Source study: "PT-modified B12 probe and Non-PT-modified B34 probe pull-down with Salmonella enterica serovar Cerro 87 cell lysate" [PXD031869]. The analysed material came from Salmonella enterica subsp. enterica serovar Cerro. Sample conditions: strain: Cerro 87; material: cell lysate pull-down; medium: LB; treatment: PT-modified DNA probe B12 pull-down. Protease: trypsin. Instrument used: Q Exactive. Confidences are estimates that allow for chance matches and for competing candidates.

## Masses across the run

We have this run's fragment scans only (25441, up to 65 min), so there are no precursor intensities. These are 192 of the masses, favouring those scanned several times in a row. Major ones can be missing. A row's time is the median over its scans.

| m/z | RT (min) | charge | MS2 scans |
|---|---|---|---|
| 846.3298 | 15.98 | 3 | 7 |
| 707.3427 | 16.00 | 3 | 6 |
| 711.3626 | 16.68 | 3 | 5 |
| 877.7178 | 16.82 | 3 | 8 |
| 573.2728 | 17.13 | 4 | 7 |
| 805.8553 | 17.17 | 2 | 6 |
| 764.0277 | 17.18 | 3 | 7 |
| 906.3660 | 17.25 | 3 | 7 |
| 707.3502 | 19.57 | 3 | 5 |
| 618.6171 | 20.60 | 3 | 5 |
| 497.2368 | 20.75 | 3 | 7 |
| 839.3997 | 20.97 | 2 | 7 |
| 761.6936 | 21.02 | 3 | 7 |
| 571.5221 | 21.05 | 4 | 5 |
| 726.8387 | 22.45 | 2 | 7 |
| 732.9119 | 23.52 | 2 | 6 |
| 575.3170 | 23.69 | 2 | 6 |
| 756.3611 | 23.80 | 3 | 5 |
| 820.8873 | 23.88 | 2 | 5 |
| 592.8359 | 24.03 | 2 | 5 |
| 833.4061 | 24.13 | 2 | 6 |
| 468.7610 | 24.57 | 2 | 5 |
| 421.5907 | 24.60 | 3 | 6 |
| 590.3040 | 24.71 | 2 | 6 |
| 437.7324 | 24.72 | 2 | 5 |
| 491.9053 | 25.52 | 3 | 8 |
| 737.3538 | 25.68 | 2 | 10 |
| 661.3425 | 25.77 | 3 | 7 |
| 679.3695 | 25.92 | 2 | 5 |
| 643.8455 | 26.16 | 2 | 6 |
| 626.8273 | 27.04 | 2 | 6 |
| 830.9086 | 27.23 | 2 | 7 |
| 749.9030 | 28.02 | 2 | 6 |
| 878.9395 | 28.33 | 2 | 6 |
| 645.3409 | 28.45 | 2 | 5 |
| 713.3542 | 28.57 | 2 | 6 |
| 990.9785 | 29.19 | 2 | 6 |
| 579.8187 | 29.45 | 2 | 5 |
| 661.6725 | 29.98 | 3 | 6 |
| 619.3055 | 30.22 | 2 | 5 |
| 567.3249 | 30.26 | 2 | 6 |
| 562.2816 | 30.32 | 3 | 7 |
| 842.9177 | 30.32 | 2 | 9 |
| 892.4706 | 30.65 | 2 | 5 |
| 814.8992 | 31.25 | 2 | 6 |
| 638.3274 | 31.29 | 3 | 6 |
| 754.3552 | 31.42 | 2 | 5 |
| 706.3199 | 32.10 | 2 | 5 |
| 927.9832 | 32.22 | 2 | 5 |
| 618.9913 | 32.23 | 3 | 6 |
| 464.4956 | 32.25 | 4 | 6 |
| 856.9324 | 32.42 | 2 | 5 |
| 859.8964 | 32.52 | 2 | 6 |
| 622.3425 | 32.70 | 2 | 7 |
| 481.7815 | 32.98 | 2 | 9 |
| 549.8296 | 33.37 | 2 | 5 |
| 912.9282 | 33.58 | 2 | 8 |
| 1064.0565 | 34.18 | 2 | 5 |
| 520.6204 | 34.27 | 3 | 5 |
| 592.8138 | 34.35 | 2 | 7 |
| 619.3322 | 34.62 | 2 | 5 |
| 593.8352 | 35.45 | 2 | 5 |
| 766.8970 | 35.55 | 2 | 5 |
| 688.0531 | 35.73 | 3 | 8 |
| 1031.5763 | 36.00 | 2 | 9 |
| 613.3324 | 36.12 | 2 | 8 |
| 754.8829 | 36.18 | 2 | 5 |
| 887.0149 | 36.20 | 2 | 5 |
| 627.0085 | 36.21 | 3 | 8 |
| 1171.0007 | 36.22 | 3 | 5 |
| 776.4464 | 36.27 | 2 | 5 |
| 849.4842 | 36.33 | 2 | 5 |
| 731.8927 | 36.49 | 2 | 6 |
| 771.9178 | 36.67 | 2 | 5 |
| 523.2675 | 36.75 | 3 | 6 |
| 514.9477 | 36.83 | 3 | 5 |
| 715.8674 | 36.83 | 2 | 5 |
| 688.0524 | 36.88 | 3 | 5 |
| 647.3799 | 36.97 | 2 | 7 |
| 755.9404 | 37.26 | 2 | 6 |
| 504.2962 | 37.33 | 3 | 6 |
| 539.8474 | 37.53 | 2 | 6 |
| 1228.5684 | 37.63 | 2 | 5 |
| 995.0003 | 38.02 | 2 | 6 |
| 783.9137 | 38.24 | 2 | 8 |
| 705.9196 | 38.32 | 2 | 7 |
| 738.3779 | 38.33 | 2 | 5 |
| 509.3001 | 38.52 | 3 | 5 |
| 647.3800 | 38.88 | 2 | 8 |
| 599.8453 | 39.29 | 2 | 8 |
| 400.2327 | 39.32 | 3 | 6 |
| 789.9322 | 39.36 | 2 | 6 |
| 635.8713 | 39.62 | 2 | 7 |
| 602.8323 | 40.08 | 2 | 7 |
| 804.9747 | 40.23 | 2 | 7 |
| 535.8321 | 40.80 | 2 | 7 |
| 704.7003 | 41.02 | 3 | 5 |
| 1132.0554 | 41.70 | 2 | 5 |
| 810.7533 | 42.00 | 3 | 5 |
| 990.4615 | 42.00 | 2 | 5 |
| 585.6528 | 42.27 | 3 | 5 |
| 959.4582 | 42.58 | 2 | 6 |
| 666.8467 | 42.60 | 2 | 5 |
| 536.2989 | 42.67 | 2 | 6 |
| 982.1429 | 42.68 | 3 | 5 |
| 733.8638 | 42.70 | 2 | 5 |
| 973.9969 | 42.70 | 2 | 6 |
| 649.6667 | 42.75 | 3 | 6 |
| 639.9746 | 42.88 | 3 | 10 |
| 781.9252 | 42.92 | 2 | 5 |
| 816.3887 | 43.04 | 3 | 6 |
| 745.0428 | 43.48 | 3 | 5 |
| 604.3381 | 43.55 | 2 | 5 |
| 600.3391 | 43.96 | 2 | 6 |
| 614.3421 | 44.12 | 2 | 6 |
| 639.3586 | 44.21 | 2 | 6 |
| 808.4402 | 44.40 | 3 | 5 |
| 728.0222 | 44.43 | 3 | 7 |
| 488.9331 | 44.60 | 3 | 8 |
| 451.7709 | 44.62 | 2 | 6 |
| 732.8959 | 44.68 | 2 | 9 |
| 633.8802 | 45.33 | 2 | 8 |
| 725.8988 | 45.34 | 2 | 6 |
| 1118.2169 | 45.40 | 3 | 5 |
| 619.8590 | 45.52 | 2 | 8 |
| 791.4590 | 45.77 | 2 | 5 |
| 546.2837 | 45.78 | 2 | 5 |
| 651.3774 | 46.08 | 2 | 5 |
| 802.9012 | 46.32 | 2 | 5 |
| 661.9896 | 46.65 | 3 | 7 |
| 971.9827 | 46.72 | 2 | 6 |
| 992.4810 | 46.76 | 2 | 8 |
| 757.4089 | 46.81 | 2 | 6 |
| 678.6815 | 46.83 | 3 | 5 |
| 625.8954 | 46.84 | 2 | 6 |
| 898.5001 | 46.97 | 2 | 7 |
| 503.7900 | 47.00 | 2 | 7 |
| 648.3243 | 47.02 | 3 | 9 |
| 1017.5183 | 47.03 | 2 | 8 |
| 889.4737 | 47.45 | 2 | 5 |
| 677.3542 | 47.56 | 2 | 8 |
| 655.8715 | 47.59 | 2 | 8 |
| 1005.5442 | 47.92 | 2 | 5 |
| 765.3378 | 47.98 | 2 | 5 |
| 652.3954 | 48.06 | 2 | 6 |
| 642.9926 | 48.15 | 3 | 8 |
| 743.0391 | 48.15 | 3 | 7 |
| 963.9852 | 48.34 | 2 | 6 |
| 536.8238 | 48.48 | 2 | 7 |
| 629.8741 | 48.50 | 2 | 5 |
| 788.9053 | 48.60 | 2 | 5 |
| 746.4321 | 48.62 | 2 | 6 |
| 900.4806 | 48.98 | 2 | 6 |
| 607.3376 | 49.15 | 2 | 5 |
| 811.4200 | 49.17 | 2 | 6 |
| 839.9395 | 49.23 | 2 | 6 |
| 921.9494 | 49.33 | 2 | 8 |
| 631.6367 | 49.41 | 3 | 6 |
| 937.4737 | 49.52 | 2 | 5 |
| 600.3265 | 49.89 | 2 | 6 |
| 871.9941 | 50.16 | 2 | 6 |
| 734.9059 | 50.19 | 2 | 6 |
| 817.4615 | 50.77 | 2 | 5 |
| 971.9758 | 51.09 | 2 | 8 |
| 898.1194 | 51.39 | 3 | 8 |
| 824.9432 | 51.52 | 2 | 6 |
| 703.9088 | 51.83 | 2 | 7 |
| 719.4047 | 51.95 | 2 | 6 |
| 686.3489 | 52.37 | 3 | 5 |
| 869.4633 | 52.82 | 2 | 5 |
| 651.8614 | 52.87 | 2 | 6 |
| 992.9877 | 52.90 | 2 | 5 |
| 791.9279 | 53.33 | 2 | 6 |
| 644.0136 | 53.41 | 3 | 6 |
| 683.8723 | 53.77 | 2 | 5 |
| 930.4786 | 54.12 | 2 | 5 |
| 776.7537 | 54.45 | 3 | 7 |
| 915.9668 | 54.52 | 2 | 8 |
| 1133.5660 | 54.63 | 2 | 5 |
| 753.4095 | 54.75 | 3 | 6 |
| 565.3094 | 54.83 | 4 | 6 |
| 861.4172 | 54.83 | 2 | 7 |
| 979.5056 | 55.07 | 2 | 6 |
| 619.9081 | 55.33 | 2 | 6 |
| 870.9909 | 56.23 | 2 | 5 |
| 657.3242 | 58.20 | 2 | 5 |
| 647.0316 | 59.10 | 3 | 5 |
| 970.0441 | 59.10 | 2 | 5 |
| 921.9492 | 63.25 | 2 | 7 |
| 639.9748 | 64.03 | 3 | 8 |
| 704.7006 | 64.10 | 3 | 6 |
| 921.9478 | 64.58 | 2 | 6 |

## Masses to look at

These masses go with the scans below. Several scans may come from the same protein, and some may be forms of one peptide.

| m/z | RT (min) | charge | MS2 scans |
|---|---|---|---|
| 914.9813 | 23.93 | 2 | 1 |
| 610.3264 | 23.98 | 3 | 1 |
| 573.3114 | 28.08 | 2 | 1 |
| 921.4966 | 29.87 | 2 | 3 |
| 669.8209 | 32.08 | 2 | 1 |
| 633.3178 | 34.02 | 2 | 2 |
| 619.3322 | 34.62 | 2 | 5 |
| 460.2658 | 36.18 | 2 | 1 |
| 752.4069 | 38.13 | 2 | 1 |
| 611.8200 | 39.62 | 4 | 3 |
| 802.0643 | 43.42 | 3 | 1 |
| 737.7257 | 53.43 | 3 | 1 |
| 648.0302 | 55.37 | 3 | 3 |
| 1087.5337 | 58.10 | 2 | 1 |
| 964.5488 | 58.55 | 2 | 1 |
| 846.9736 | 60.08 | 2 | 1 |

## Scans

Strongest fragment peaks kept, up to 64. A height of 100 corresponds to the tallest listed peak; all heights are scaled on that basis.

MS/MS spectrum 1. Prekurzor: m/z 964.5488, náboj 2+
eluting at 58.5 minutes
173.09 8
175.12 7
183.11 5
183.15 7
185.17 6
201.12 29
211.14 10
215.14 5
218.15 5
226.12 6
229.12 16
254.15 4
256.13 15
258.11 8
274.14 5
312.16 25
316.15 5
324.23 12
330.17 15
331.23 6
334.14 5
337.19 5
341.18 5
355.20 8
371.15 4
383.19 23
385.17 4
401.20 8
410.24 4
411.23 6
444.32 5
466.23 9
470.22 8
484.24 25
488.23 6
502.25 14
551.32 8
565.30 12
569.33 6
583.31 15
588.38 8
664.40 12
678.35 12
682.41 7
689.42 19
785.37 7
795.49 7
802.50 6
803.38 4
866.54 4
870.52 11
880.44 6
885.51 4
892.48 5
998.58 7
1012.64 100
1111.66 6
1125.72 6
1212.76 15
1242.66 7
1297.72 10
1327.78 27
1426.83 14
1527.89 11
ID: DITATVDSIPLITGSILAK (secure, 99%)
From: Thymidine phosphorylase (deoA, Q7CP66)
Labelled peaks:
* 173.09 = internal TA
* 183.15 = internal IP-CO
* 201.12 = a2
* 211.14 = internal IP
* 215.14 = internal IT
* 218.15 = y2
* 229.12 = b2
* 256.13 = internal TAT-H2O
* 274.14 = internal TAT
* 312.16 = b3-H2O
* 316.15 = internal TVD
* 324.23 = internal IPL
* 330.17 = b3
* 331.23 = y3
* 383.19 = b4-H2O
* 401.20 = b4
* 444.32 = y4
* 484.24 = b5-H2O
* 502.25 = b5
* 569.33 = internal PLITGS
* 583.31 = b6-H2O
* 588.38 = y6
* 664.40 = y13++
* 689.42 = y7
* 785.37 = b8-H2O
* 802.50 = y8
* 803.38 = b8
* 1012.64 = y10
* 1125.72 = y11
* 1212.76 = y12
* 1327.78 = y13
* 1527.89 = y15

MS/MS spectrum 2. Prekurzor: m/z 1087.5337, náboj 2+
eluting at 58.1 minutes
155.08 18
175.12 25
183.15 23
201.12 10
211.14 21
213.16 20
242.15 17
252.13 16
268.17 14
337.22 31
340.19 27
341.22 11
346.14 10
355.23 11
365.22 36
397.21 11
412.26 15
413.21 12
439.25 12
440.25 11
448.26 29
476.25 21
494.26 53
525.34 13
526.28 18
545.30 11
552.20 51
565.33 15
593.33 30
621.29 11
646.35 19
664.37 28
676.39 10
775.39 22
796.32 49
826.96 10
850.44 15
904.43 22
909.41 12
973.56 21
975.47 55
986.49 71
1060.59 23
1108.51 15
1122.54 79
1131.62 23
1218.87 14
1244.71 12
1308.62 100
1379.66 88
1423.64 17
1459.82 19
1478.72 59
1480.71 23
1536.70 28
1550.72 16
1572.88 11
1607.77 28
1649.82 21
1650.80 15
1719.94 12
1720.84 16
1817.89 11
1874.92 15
ID: MAPGPLEVAWFAEETAAVER (secure, 99%)
From: Ubiquinone biosynthesis accessory factor UbiJ (ubiJ, Q9L6M5)
Labelled peaks:
* 175.12 = y1
* 242.15 = internal AAV
* 252.13 = internal PGP
* 268.17 = internal GPL
* 340.19 = internal PLE
* 365.22 = internal PGPL
* 397.21 = internal GPLE
* 439.25 = internal PLEV
* 494.26 = internal PGPLE
* 545.30 = y5
* 593.33 = internal PGPLEV
* 646.35 = y6
* 775.39 = y7
* 904.43 = y8
* 975.47 = y9
* 986.49 = y18++
* 1122.54 = y10
* 1308.62 = y11
* 1379.66 = y12
* 1478.72 = y13
* 1607.77 = y14
* 1720.84 = y15
* 1817.89 = y16
* 1874.92 = y17

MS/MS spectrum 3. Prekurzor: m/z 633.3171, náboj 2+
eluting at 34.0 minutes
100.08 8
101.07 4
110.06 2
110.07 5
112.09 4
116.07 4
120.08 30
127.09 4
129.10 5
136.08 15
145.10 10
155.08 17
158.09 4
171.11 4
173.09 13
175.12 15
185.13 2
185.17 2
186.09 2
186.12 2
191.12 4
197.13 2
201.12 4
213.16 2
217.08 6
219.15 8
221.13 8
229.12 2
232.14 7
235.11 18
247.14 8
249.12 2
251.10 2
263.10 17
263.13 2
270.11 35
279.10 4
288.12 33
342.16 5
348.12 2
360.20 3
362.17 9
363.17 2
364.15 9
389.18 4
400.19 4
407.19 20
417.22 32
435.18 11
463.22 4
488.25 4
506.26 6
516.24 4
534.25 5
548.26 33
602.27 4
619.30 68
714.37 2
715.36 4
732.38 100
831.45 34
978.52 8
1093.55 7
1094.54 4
ID: ATDFVLAMGQGR (secure, 99%)
From: Trigger factor (tig, P66932)
Labelled peaks:
* 101.07 = Q immonium
* 112.09 = R-NH3 immonium
* 120.08 = F immonium
* 145.10 = a2
* 155.08 = b2-H2O
* 158.09 = y1-NH3
* 173.09 = b2
* 175.12 = y1
* 185.13 = internal LA
* 185.17 = internal VL-CO
* 186.09 = internal GQ
* 213.16 = internal VL
* 217.08 = internal TD
* 219.15 = internal FV-CO
* 232.14 = y2
* 235.11 = internal DF-CO
* 247.14 = internal FV
* 263.10 = internal DF
* 270.11 = b3-H2O
* 288.12 = b3
* 360.20 = y3
* 362.17 = internal DFV
* 364.15 = internal TDF
* 400.19 = y4-NH3
* 407.19 = a4
* 417.22 = y4
* 435.18 = b4
* 463.22 = internal TDFV
* 506.26 = a5
* 516.24 = b5-H2O
* 534.25 = b5
* 548.26 = y5
* 602.27 = y6-NH3
* 619.30 = y6
* 732.38 = y7
* 831.45 = y8
* 978.52 = y9
* 1093.55 = y10

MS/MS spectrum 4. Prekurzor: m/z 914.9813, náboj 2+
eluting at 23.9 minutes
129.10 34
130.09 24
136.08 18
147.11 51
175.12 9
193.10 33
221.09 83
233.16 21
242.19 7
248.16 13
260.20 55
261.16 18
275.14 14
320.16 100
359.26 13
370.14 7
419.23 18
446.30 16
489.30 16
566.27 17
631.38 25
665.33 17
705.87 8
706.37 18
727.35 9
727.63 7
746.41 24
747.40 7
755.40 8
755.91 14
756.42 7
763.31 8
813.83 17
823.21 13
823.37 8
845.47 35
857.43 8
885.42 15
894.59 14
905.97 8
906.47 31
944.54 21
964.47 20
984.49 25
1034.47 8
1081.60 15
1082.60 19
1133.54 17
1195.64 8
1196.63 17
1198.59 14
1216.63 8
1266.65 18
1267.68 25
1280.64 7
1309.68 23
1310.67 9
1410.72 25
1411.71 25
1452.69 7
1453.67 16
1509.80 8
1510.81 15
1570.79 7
ID: GYVVTNNHVVDNASVIK (secure, 99%)
From: Periplasmic serine endoprotease DegP (degP, P26982)
Labelled peaks:
* 129.10 = y1-H2O
* 130.09 = y1-NH3
* 136.08 = Y immonium
* 147.11 = y1
* 193.10 = a2
* 221.09 = b2
* 242.19 = y2-H2O
* 260.20 = y2
* 320.16 = b3
* 359.26 = y3
* 419.23 = b4
* 446.30 = y4
* 631.38 = y6
* 705.87 = y13++
* 746.41 = y7
* 755.40 = y14++
* 755.91 = y14++ isotope
* 845.47 = y8
* 857.43 = a8
* 885.42 = b8
* 905.97 = prec-H2O++
* 906.47 = prec-NH3++
* 944.54 = y9
* 984.49 = b9
* 1081.60 = y10
* 1082.60 = y10 isotope
* 1195.64 = y11
* 1198.59 = b11
* 1309.68 = y12
* 1410.72 = y13
* 1411.71 = y13 isotope
* 1452.69 = b14-H2O
* 1453.67 = b14-NH3
* 1509.80 = y14
* 1510.81 = y14 isotope

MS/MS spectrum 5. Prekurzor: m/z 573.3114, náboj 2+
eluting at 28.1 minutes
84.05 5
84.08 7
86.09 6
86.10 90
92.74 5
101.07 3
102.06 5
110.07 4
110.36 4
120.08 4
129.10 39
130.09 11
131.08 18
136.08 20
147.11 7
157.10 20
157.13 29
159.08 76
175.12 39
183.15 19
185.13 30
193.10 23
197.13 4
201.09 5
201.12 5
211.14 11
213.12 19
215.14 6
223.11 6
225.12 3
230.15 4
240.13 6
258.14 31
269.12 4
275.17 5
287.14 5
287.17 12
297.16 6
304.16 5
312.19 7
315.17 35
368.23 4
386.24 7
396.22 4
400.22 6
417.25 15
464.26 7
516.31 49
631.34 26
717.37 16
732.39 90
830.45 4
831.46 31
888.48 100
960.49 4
ID: TGVGVTDVLER (secure, 99%)
From: Elongation factor 4 (lepA, P0A1W4)
Labelled peaks:
* 84.05 = E-H2O immonium
* 86.10 = L/I immonium
* 102.06 = E immonium
* 129.10 = internal GV-CO
* 131.08 = a2
* 157.10 = internal GV
* 159.08 = b2
* 175.12 = y1
* 201.12 = internal VT
* 230.15 = a3
* 240.13 = b3-H2O
* 258.14 = b3
* 287.14 = y2-NH3
* 287.17 = a4
* 297.16 = b4-H2O
* 304.16 = y2
* 315.17 = b4
* 396.22 = b5-H2O
* 400.22 = y3-NH3
* 417.25 = y3
* 516.31 = y4
* 631.34 = y5
* 732.39 = y6
* 831.46 = y7
* 888.48 = y8

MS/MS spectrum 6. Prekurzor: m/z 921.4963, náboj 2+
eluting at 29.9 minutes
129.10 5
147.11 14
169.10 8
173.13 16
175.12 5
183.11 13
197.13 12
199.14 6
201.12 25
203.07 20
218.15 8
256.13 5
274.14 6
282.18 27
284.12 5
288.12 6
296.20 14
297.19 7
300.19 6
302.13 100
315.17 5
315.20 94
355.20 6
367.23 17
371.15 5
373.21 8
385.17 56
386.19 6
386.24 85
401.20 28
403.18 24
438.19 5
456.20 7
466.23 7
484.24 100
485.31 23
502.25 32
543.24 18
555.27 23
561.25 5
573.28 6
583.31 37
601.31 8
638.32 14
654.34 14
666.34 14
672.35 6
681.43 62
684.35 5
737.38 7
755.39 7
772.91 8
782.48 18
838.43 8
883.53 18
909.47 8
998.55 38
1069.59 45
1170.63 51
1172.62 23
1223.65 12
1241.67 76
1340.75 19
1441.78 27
ID: unknown

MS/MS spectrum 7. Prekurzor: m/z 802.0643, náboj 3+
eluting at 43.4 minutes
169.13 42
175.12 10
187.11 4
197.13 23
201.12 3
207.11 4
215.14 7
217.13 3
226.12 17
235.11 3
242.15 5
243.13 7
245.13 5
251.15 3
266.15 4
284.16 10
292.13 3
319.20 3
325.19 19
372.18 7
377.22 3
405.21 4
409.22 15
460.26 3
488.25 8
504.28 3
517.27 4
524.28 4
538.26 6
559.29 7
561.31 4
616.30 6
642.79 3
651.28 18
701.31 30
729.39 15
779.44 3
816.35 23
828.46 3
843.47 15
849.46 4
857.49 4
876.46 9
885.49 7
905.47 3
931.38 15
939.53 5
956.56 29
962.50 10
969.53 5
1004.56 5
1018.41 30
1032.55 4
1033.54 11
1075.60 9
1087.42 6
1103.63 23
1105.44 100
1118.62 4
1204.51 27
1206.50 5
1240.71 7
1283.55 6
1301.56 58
ID: VKPQVYAGLFPVSSDDYESFR (secure, 99%)
From: Elongation factor 4 (lepA, P0A1W4)
Labelled peaks:
* 169.13 = internal PV-CO
* 175.12 = y1
* 187.11 = internal VS
* 197.13 = internal PV
* 207.11 = internal YA-CO
* 217.13 = internal FP-CO
* 226.12 = internal PQ
* 235.11 = internal YA
* 242.15 = internal AGL
* 245.13 = internal FP
* 266.15 = internal PVS-H2O
* 284.16 = internal PVS
* 292.13 = internal YAG
* 325.19 = internal PQV
* 405.21 = internal YAGL
* 409.22 = y3
* 488.25 = internal PQVY
* 538.26 = y4
* 559.29 = internal PQVYA
* 651.28 = y11++
* 816.35 = y6
* 843.47 = b8
* 931.38 = y7
* 939.53 = b9-NH3
* 956.56 = b9
* 1018.41 = y8
* 1103.63 = b10
* 1105.44 = y9
* 1204.51 = y10
* 1283.55 = y11-H2O
* 1301.56 = y11

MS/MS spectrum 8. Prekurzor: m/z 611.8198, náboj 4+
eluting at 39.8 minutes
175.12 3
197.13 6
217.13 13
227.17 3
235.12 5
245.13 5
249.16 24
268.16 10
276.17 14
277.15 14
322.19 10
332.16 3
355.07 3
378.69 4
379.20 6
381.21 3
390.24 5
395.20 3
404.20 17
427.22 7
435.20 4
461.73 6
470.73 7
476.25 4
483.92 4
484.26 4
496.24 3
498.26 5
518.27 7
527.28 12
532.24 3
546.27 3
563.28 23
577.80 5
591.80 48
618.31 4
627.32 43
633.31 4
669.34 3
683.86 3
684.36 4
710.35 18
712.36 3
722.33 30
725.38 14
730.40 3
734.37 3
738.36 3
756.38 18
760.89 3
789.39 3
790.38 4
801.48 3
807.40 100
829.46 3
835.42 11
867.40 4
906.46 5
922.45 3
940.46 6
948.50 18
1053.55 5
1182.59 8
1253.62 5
ID: no confident match

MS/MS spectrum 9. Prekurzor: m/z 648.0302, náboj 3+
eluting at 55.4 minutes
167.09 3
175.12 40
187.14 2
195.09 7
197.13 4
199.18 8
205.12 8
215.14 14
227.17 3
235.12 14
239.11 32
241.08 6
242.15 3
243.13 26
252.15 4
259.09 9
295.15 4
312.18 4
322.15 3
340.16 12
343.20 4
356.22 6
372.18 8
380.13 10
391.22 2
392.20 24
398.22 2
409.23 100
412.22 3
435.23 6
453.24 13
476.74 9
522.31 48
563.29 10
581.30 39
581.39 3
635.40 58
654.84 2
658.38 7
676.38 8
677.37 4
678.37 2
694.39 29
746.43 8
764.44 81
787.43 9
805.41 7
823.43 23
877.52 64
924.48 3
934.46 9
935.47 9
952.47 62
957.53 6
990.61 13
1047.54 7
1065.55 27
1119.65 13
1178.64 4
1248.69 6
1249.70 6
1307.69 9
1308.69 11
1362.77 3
ID: none found

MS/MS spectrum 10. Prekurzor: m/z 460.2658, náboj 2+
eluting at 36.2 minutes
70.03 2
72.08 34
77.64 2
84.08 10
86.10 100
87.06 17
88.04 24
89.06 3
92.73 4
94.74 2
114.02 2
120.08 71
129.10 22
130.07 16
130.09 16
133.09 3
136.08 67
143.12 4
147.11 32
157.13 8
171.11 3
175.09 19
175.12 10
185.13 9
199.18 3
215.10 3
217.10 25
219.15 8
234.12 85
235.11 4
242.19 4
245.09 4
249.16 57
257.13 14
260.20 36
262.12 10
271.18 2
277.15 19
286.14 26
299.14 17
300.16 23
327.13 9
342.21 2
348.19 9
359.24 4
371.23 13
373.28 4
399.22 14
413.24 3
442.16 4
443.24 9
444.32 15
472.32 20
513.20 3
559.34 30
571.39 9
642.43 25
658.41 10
ID: NFVDAIIK (secure, 99%)
From: Trigger factor (tig, P66932)
Labelled peaks:
* 72.08 = V immonium
* 84.08 = K-NH3 immonium
* 86.10 = L/I immonium
* 87.06 = a1
* 88.04 = D immonium
* 120.08 = F immonium
* 129.10 = y1-H2O
* 130.09 = y1-NH3
* 147.11 = y1
* 157.13 = internal AI-CO
* 185.13 = internal AI
* 215.10 = internal VD
* 234.12 = a2
* 242.19 = y2-H2O
* 245.09 = b2-NH3
* 260.20 = y2
* 262.12 = b2
* 286.14 = internal VDA
* 300.16 = internal DAI
* 373.28 = y3
* 399.22 = internal VDAI
* 413.24 = internal DAII
* 444.32 = y4
* 559.34 = y5
* 658.41 = y6
Probable co-eluting peptide: LYAVLALR [z=2] - y1 175.12, b2 277.15, b3 348.19, y3 359.24, y4 472.32, y5 571.39, y6 642.43

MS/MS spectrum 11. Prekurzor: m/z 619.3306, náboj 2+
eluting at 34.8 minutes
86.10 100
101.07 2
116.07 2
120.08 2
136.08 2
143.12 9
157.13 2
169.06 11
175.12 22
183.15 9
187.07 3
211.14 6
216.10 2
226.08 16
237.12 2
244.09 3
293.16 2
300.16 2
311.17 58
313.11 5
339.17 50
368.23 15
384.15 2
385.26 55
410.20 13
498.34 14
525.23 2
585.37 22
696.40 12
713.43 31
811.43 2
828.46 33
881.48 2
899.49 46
ID: not identified

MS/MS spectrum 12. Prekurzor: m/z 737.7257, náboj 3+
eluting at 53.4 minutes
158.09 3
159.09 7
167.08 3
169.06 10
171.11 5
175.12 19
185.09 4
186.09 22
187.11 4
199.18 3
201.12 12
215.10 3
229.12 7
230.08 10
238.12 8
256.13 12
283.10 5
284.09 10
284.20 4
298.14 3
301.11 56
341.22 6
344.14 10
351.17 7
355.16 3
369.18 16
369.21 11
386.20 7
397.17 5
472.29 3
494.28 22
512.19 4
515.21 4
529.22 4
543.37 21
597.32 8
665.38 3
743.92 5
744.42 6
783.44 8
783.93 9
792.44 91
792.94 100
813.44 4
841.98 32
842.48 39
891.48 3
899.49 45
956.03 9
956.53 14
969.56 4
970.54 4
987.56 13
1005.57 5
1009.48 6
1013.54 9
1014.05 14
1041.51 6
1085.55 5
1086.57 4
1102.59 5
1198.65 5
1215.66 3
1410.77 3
ID: ANDIDVPSALIDSEIDVLRR (secure, 99%)
From: Trigger factor (tig, P66932)
Labelled peaks:
* 158.09 = a2
* 167.08 = internal PS-H2O
* 169.06 = b2-NH3
* 175.12 = y1
* 185.09 = internal PS
* 186.09 = b2
* 187.11 = internal DV-CO
* 201.12 = internal DI-CO
* 215.10 = internal DV
* 229.12 = internal DI
* 230.08 = internal ND
* 238.12 = internal PSA-H2O
* 256.13 = internal PSA
* 283.10 = b3-H2O
* 284.09 = b3-NH3
* 301.11 = b3
* 344.14 = internal DID
* 369.21 = internal PSAL
* 397.17 = b4-NH3
* 494.28 = y8++
* 512.19 = b5-NH3
* 529.22 = b5
* 543.37 = y4
* 597.32 = internal PSALID
* 743.92 = y13++
* 744.42 = y13++ isotope
* 783.44 = y14-H2O++
* 783.93 = y14-NH3++
* 792.44 = y14++
* 792.94 = y14++ isotope
* 841.98 = y15++
* 842.48 = y15++ isotope
* 899.49 = y16++
* 956.03 = y17++
* 956.53 = y17++ isotope
* 969.56 = y8-H2O
* 970.54 = y8-NH3
* 987.56 = y8
* 1013.54 = y18++
* 1014.05 = y18++ isotope
* 1085.55 = y9-NH3
* 1102.59 = y9
* 1198.65 = y10-NH3
* 1215.66 = y10

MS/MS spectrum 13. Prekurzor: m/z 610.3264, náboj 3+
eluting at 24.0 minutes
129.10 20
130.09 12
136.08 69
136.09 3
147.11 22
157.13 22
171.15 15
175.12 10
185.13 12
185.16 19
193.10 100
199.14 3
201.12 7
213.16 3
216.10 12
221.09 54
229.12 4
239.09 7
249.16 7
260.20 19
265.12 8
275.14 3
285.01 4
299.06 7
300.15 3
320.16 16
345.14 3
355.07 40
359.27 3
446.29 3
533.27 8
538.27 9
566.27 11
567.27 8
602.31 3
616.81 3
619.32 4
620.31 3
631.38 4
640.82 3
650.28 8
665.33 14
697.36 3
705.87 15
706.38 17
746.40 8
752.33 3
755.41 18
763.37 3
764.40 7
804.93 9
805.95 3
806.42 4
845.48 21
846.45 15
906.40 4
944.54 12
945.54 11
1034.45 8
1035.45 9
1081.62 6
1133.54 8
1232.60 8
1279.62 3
Same neutral mass as scan 4, in a different charge state and at about the same time. The peaks in common include scan 4's y3, y4, y6, y7, y8, y9, y13++ and y14++.
ID: GYVVTNNHVVDNASVIK (probable, 90%)
From: Periplasmic serine endoprotease DegP (degP, P26982)
Labelled peaks:
* 129.10 = y1-H2O
* 130.09 = y1-NH3
* 136.08 = Y immonium
* 147.11 = y1
* 171.15 = internal VV-CO
* 185.16 = internal VI-CO
* 193.10 = a2
* 199.14 = internal VV
* 201.12 = internal VT
* 213.16 = internal VI
* 216.10 = internal TN
* 221.09 = b2
* 260.20 = y2
* 320.16 = b3
* 359.27 = y3
* 446.29 = y4
* 533.27 = b10-H2O++
* 631.38 = y6
* 697.36 = y13-NH3++
* 705.87 = y13++
* 706.38 = y13++ isotope
* 746.40 = y7
* 755.41 = y14++
* 804.93 = y15++
* 845.48 = y8
* 944.54 = y9

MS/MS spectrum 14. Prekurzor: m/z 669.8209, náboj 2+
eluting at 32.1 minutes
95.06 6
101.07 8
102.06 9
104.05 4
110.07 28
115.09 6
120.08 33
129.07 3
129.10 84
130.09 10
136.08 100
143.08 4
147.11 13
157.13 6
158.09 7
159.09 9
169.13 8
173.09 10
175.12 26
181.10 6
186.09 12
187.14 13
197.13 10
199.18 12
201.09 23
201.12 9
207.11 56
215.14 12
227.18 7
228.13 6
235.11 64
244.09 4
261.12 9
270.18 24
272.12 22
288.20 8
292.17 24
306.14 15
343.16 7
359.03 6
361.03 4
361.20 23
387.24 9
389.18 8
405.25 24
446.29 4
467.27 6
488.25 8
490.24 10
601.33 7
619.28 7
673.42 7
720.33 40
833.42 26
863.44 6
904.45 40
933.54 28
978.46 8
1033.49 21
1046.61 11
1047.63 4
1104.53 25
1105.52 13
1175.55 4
ID: YAAEAITEEWR (secure, 99%)
From: Ubiquinone biosynthesis accessory factor UbiJ (ubiJ, Q9L6M5)
Labelled peaks:
* 102.06 = E immonium
* 115.09 = internal AA-CO
* 136.08 = Y immonium
* 143.08 = internal AA
* 158.09 = y1-NH3
* 159.09 = W immonium
* 173.09 = internal AE-CO
* 175.12 = y1
* 187.14 = internal IT-CO
* 197.13 = internal IT-H2O
* 201.09 = internal AE
* 207.11 = a2
* 215.14 = internal IT
* 235.11 = b2
* 272.12 = internal AAE
* 306.14 = b3
* 343.16 = internal AAEA
* 361.20 = y2
* 490.24 = y3
* 619.28 = y4
* 720.33 = y5
* 833.42 = y6
* 904.45 = y7
* 1033.49 = y8
* 1104.53 = y9

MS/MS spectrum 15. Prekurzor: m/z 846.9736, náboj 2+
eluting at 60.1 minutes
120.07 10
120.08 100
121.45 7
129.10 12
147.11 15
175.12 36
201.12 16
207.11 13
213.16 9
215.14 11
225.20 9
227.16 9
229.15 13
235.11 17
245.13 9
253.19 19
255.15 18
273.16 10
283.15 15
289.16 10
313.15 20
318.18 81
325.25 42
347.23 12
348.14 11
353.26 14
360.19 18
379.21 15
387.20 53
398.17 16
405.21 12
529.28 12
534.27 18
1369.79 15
ID: unknown

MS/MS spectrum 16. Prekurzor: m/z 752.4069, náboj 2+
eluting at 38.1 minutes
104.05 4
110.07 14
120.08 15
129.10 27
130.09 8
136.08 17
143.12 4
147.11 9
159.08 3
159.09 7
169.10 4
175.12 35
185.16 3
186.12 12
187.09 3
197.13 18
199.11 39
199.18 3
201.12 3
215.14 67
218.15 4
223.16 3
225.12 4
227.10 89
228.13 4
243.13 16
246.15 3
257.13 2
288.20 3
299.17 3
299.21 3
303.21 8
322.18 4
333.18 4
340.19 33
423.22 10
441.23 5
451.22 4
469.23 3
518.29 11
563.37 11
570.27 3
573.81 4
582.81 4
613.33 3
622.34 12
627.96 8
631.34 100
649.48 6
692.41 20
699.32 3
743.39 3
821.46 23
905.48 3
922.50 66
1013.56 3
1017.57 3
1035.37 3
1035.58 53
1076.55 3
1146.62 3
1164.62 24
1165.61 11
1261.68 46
ID: ELPELTEEFIKR (secure, 99%)
From: Trigger factor (tig, P66932)
Labelled peaks:
* 120.08 = F immonium
* 175.12 = y1
* 199.11 = internal PE-CO
* 215.14 = a2
* 225.12 = b2-H2O
* 227.10 = internal PE
* 243.13 = b2
* 303.21 = y2
* 322.18 = b3-H2O
* 340.19 = b3
* 441.23 = a4
* 451.22 = b4-H2O
* 469.23 = b4
* 518.29 = y8++
* 563.37 = y4
* 570.27 = internal PELTE
* 573.81 = y9-H2O++
* 582.81 = y9++
* 622.34 = y10-H2O++
* 631.34 = y10++
* 692.41 = y5
* 821.46 = y6
* 905.48 = y7-NH3
* 922.50 = y7
* 1017.57 = y8-H2O
* 1035.58 = y8
* 1146.62 = y9-H2O
* 1164.62 = y9
* 1261.68 = y10

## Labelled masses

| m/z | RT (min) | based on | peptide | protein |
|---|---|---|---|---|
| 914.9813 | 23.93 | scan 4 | GYVVTNNHVVDNASVIK | degP |
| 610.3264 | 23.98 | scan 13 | GYVVTNNHVVDNASVIK | degP |
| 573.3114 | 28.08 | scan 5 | TGVGVTDVLER | lepA |
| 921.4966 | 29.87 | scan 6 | unlabelled | - |
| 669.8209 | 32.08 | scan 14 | YAAEAITEEWR | ubiJ |
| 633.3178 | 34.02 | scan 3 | ATDFVLAMGQGR | tig |
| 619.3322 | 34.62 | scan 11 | unlabelled | - |
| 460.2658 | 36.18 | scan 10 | NFVDAIIK | tig |
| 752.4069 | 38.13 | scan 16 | ELPELTEEFIKR | tig |
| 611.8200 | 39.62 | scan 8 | unlabelled | - |
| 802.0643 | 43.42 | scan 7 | VKPQVYAGLFPVSSDDYESFR | lepA |
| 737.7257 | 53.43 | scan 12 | ANDIDVPSALIDSEIDVLRR | tig |
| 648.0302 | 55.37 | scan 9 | unlabelled | - |
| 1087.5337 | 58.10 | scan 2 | MAPGPLEVAWFAEETAAVER | ubiJ |
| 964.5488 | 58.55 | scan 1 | DITATVDSIPLITGSILAK | deoA |
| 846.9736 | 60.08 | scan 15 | unlabelled | - |

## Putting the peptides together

- Scans 2 and 14: 2 peptides of Ubiquinone biosynthesis accessory factor UbiJ (ubiJ, Q9L6M5). These scans cover residues 156-186 of its 201 residues.
- Scans 3, 10, 12 and 16: 4 peptides of Trigger factor (tig, P66932). These scans cover residues 74-81, 182-193, 244-255 and 297-316 of its 432 residues.
- Scans 5 and 7: 2 peptides of Elongation factor 4 (lepA, P0A1W4). These scans cover residues 165-175 and 291-311 of its 599 residues.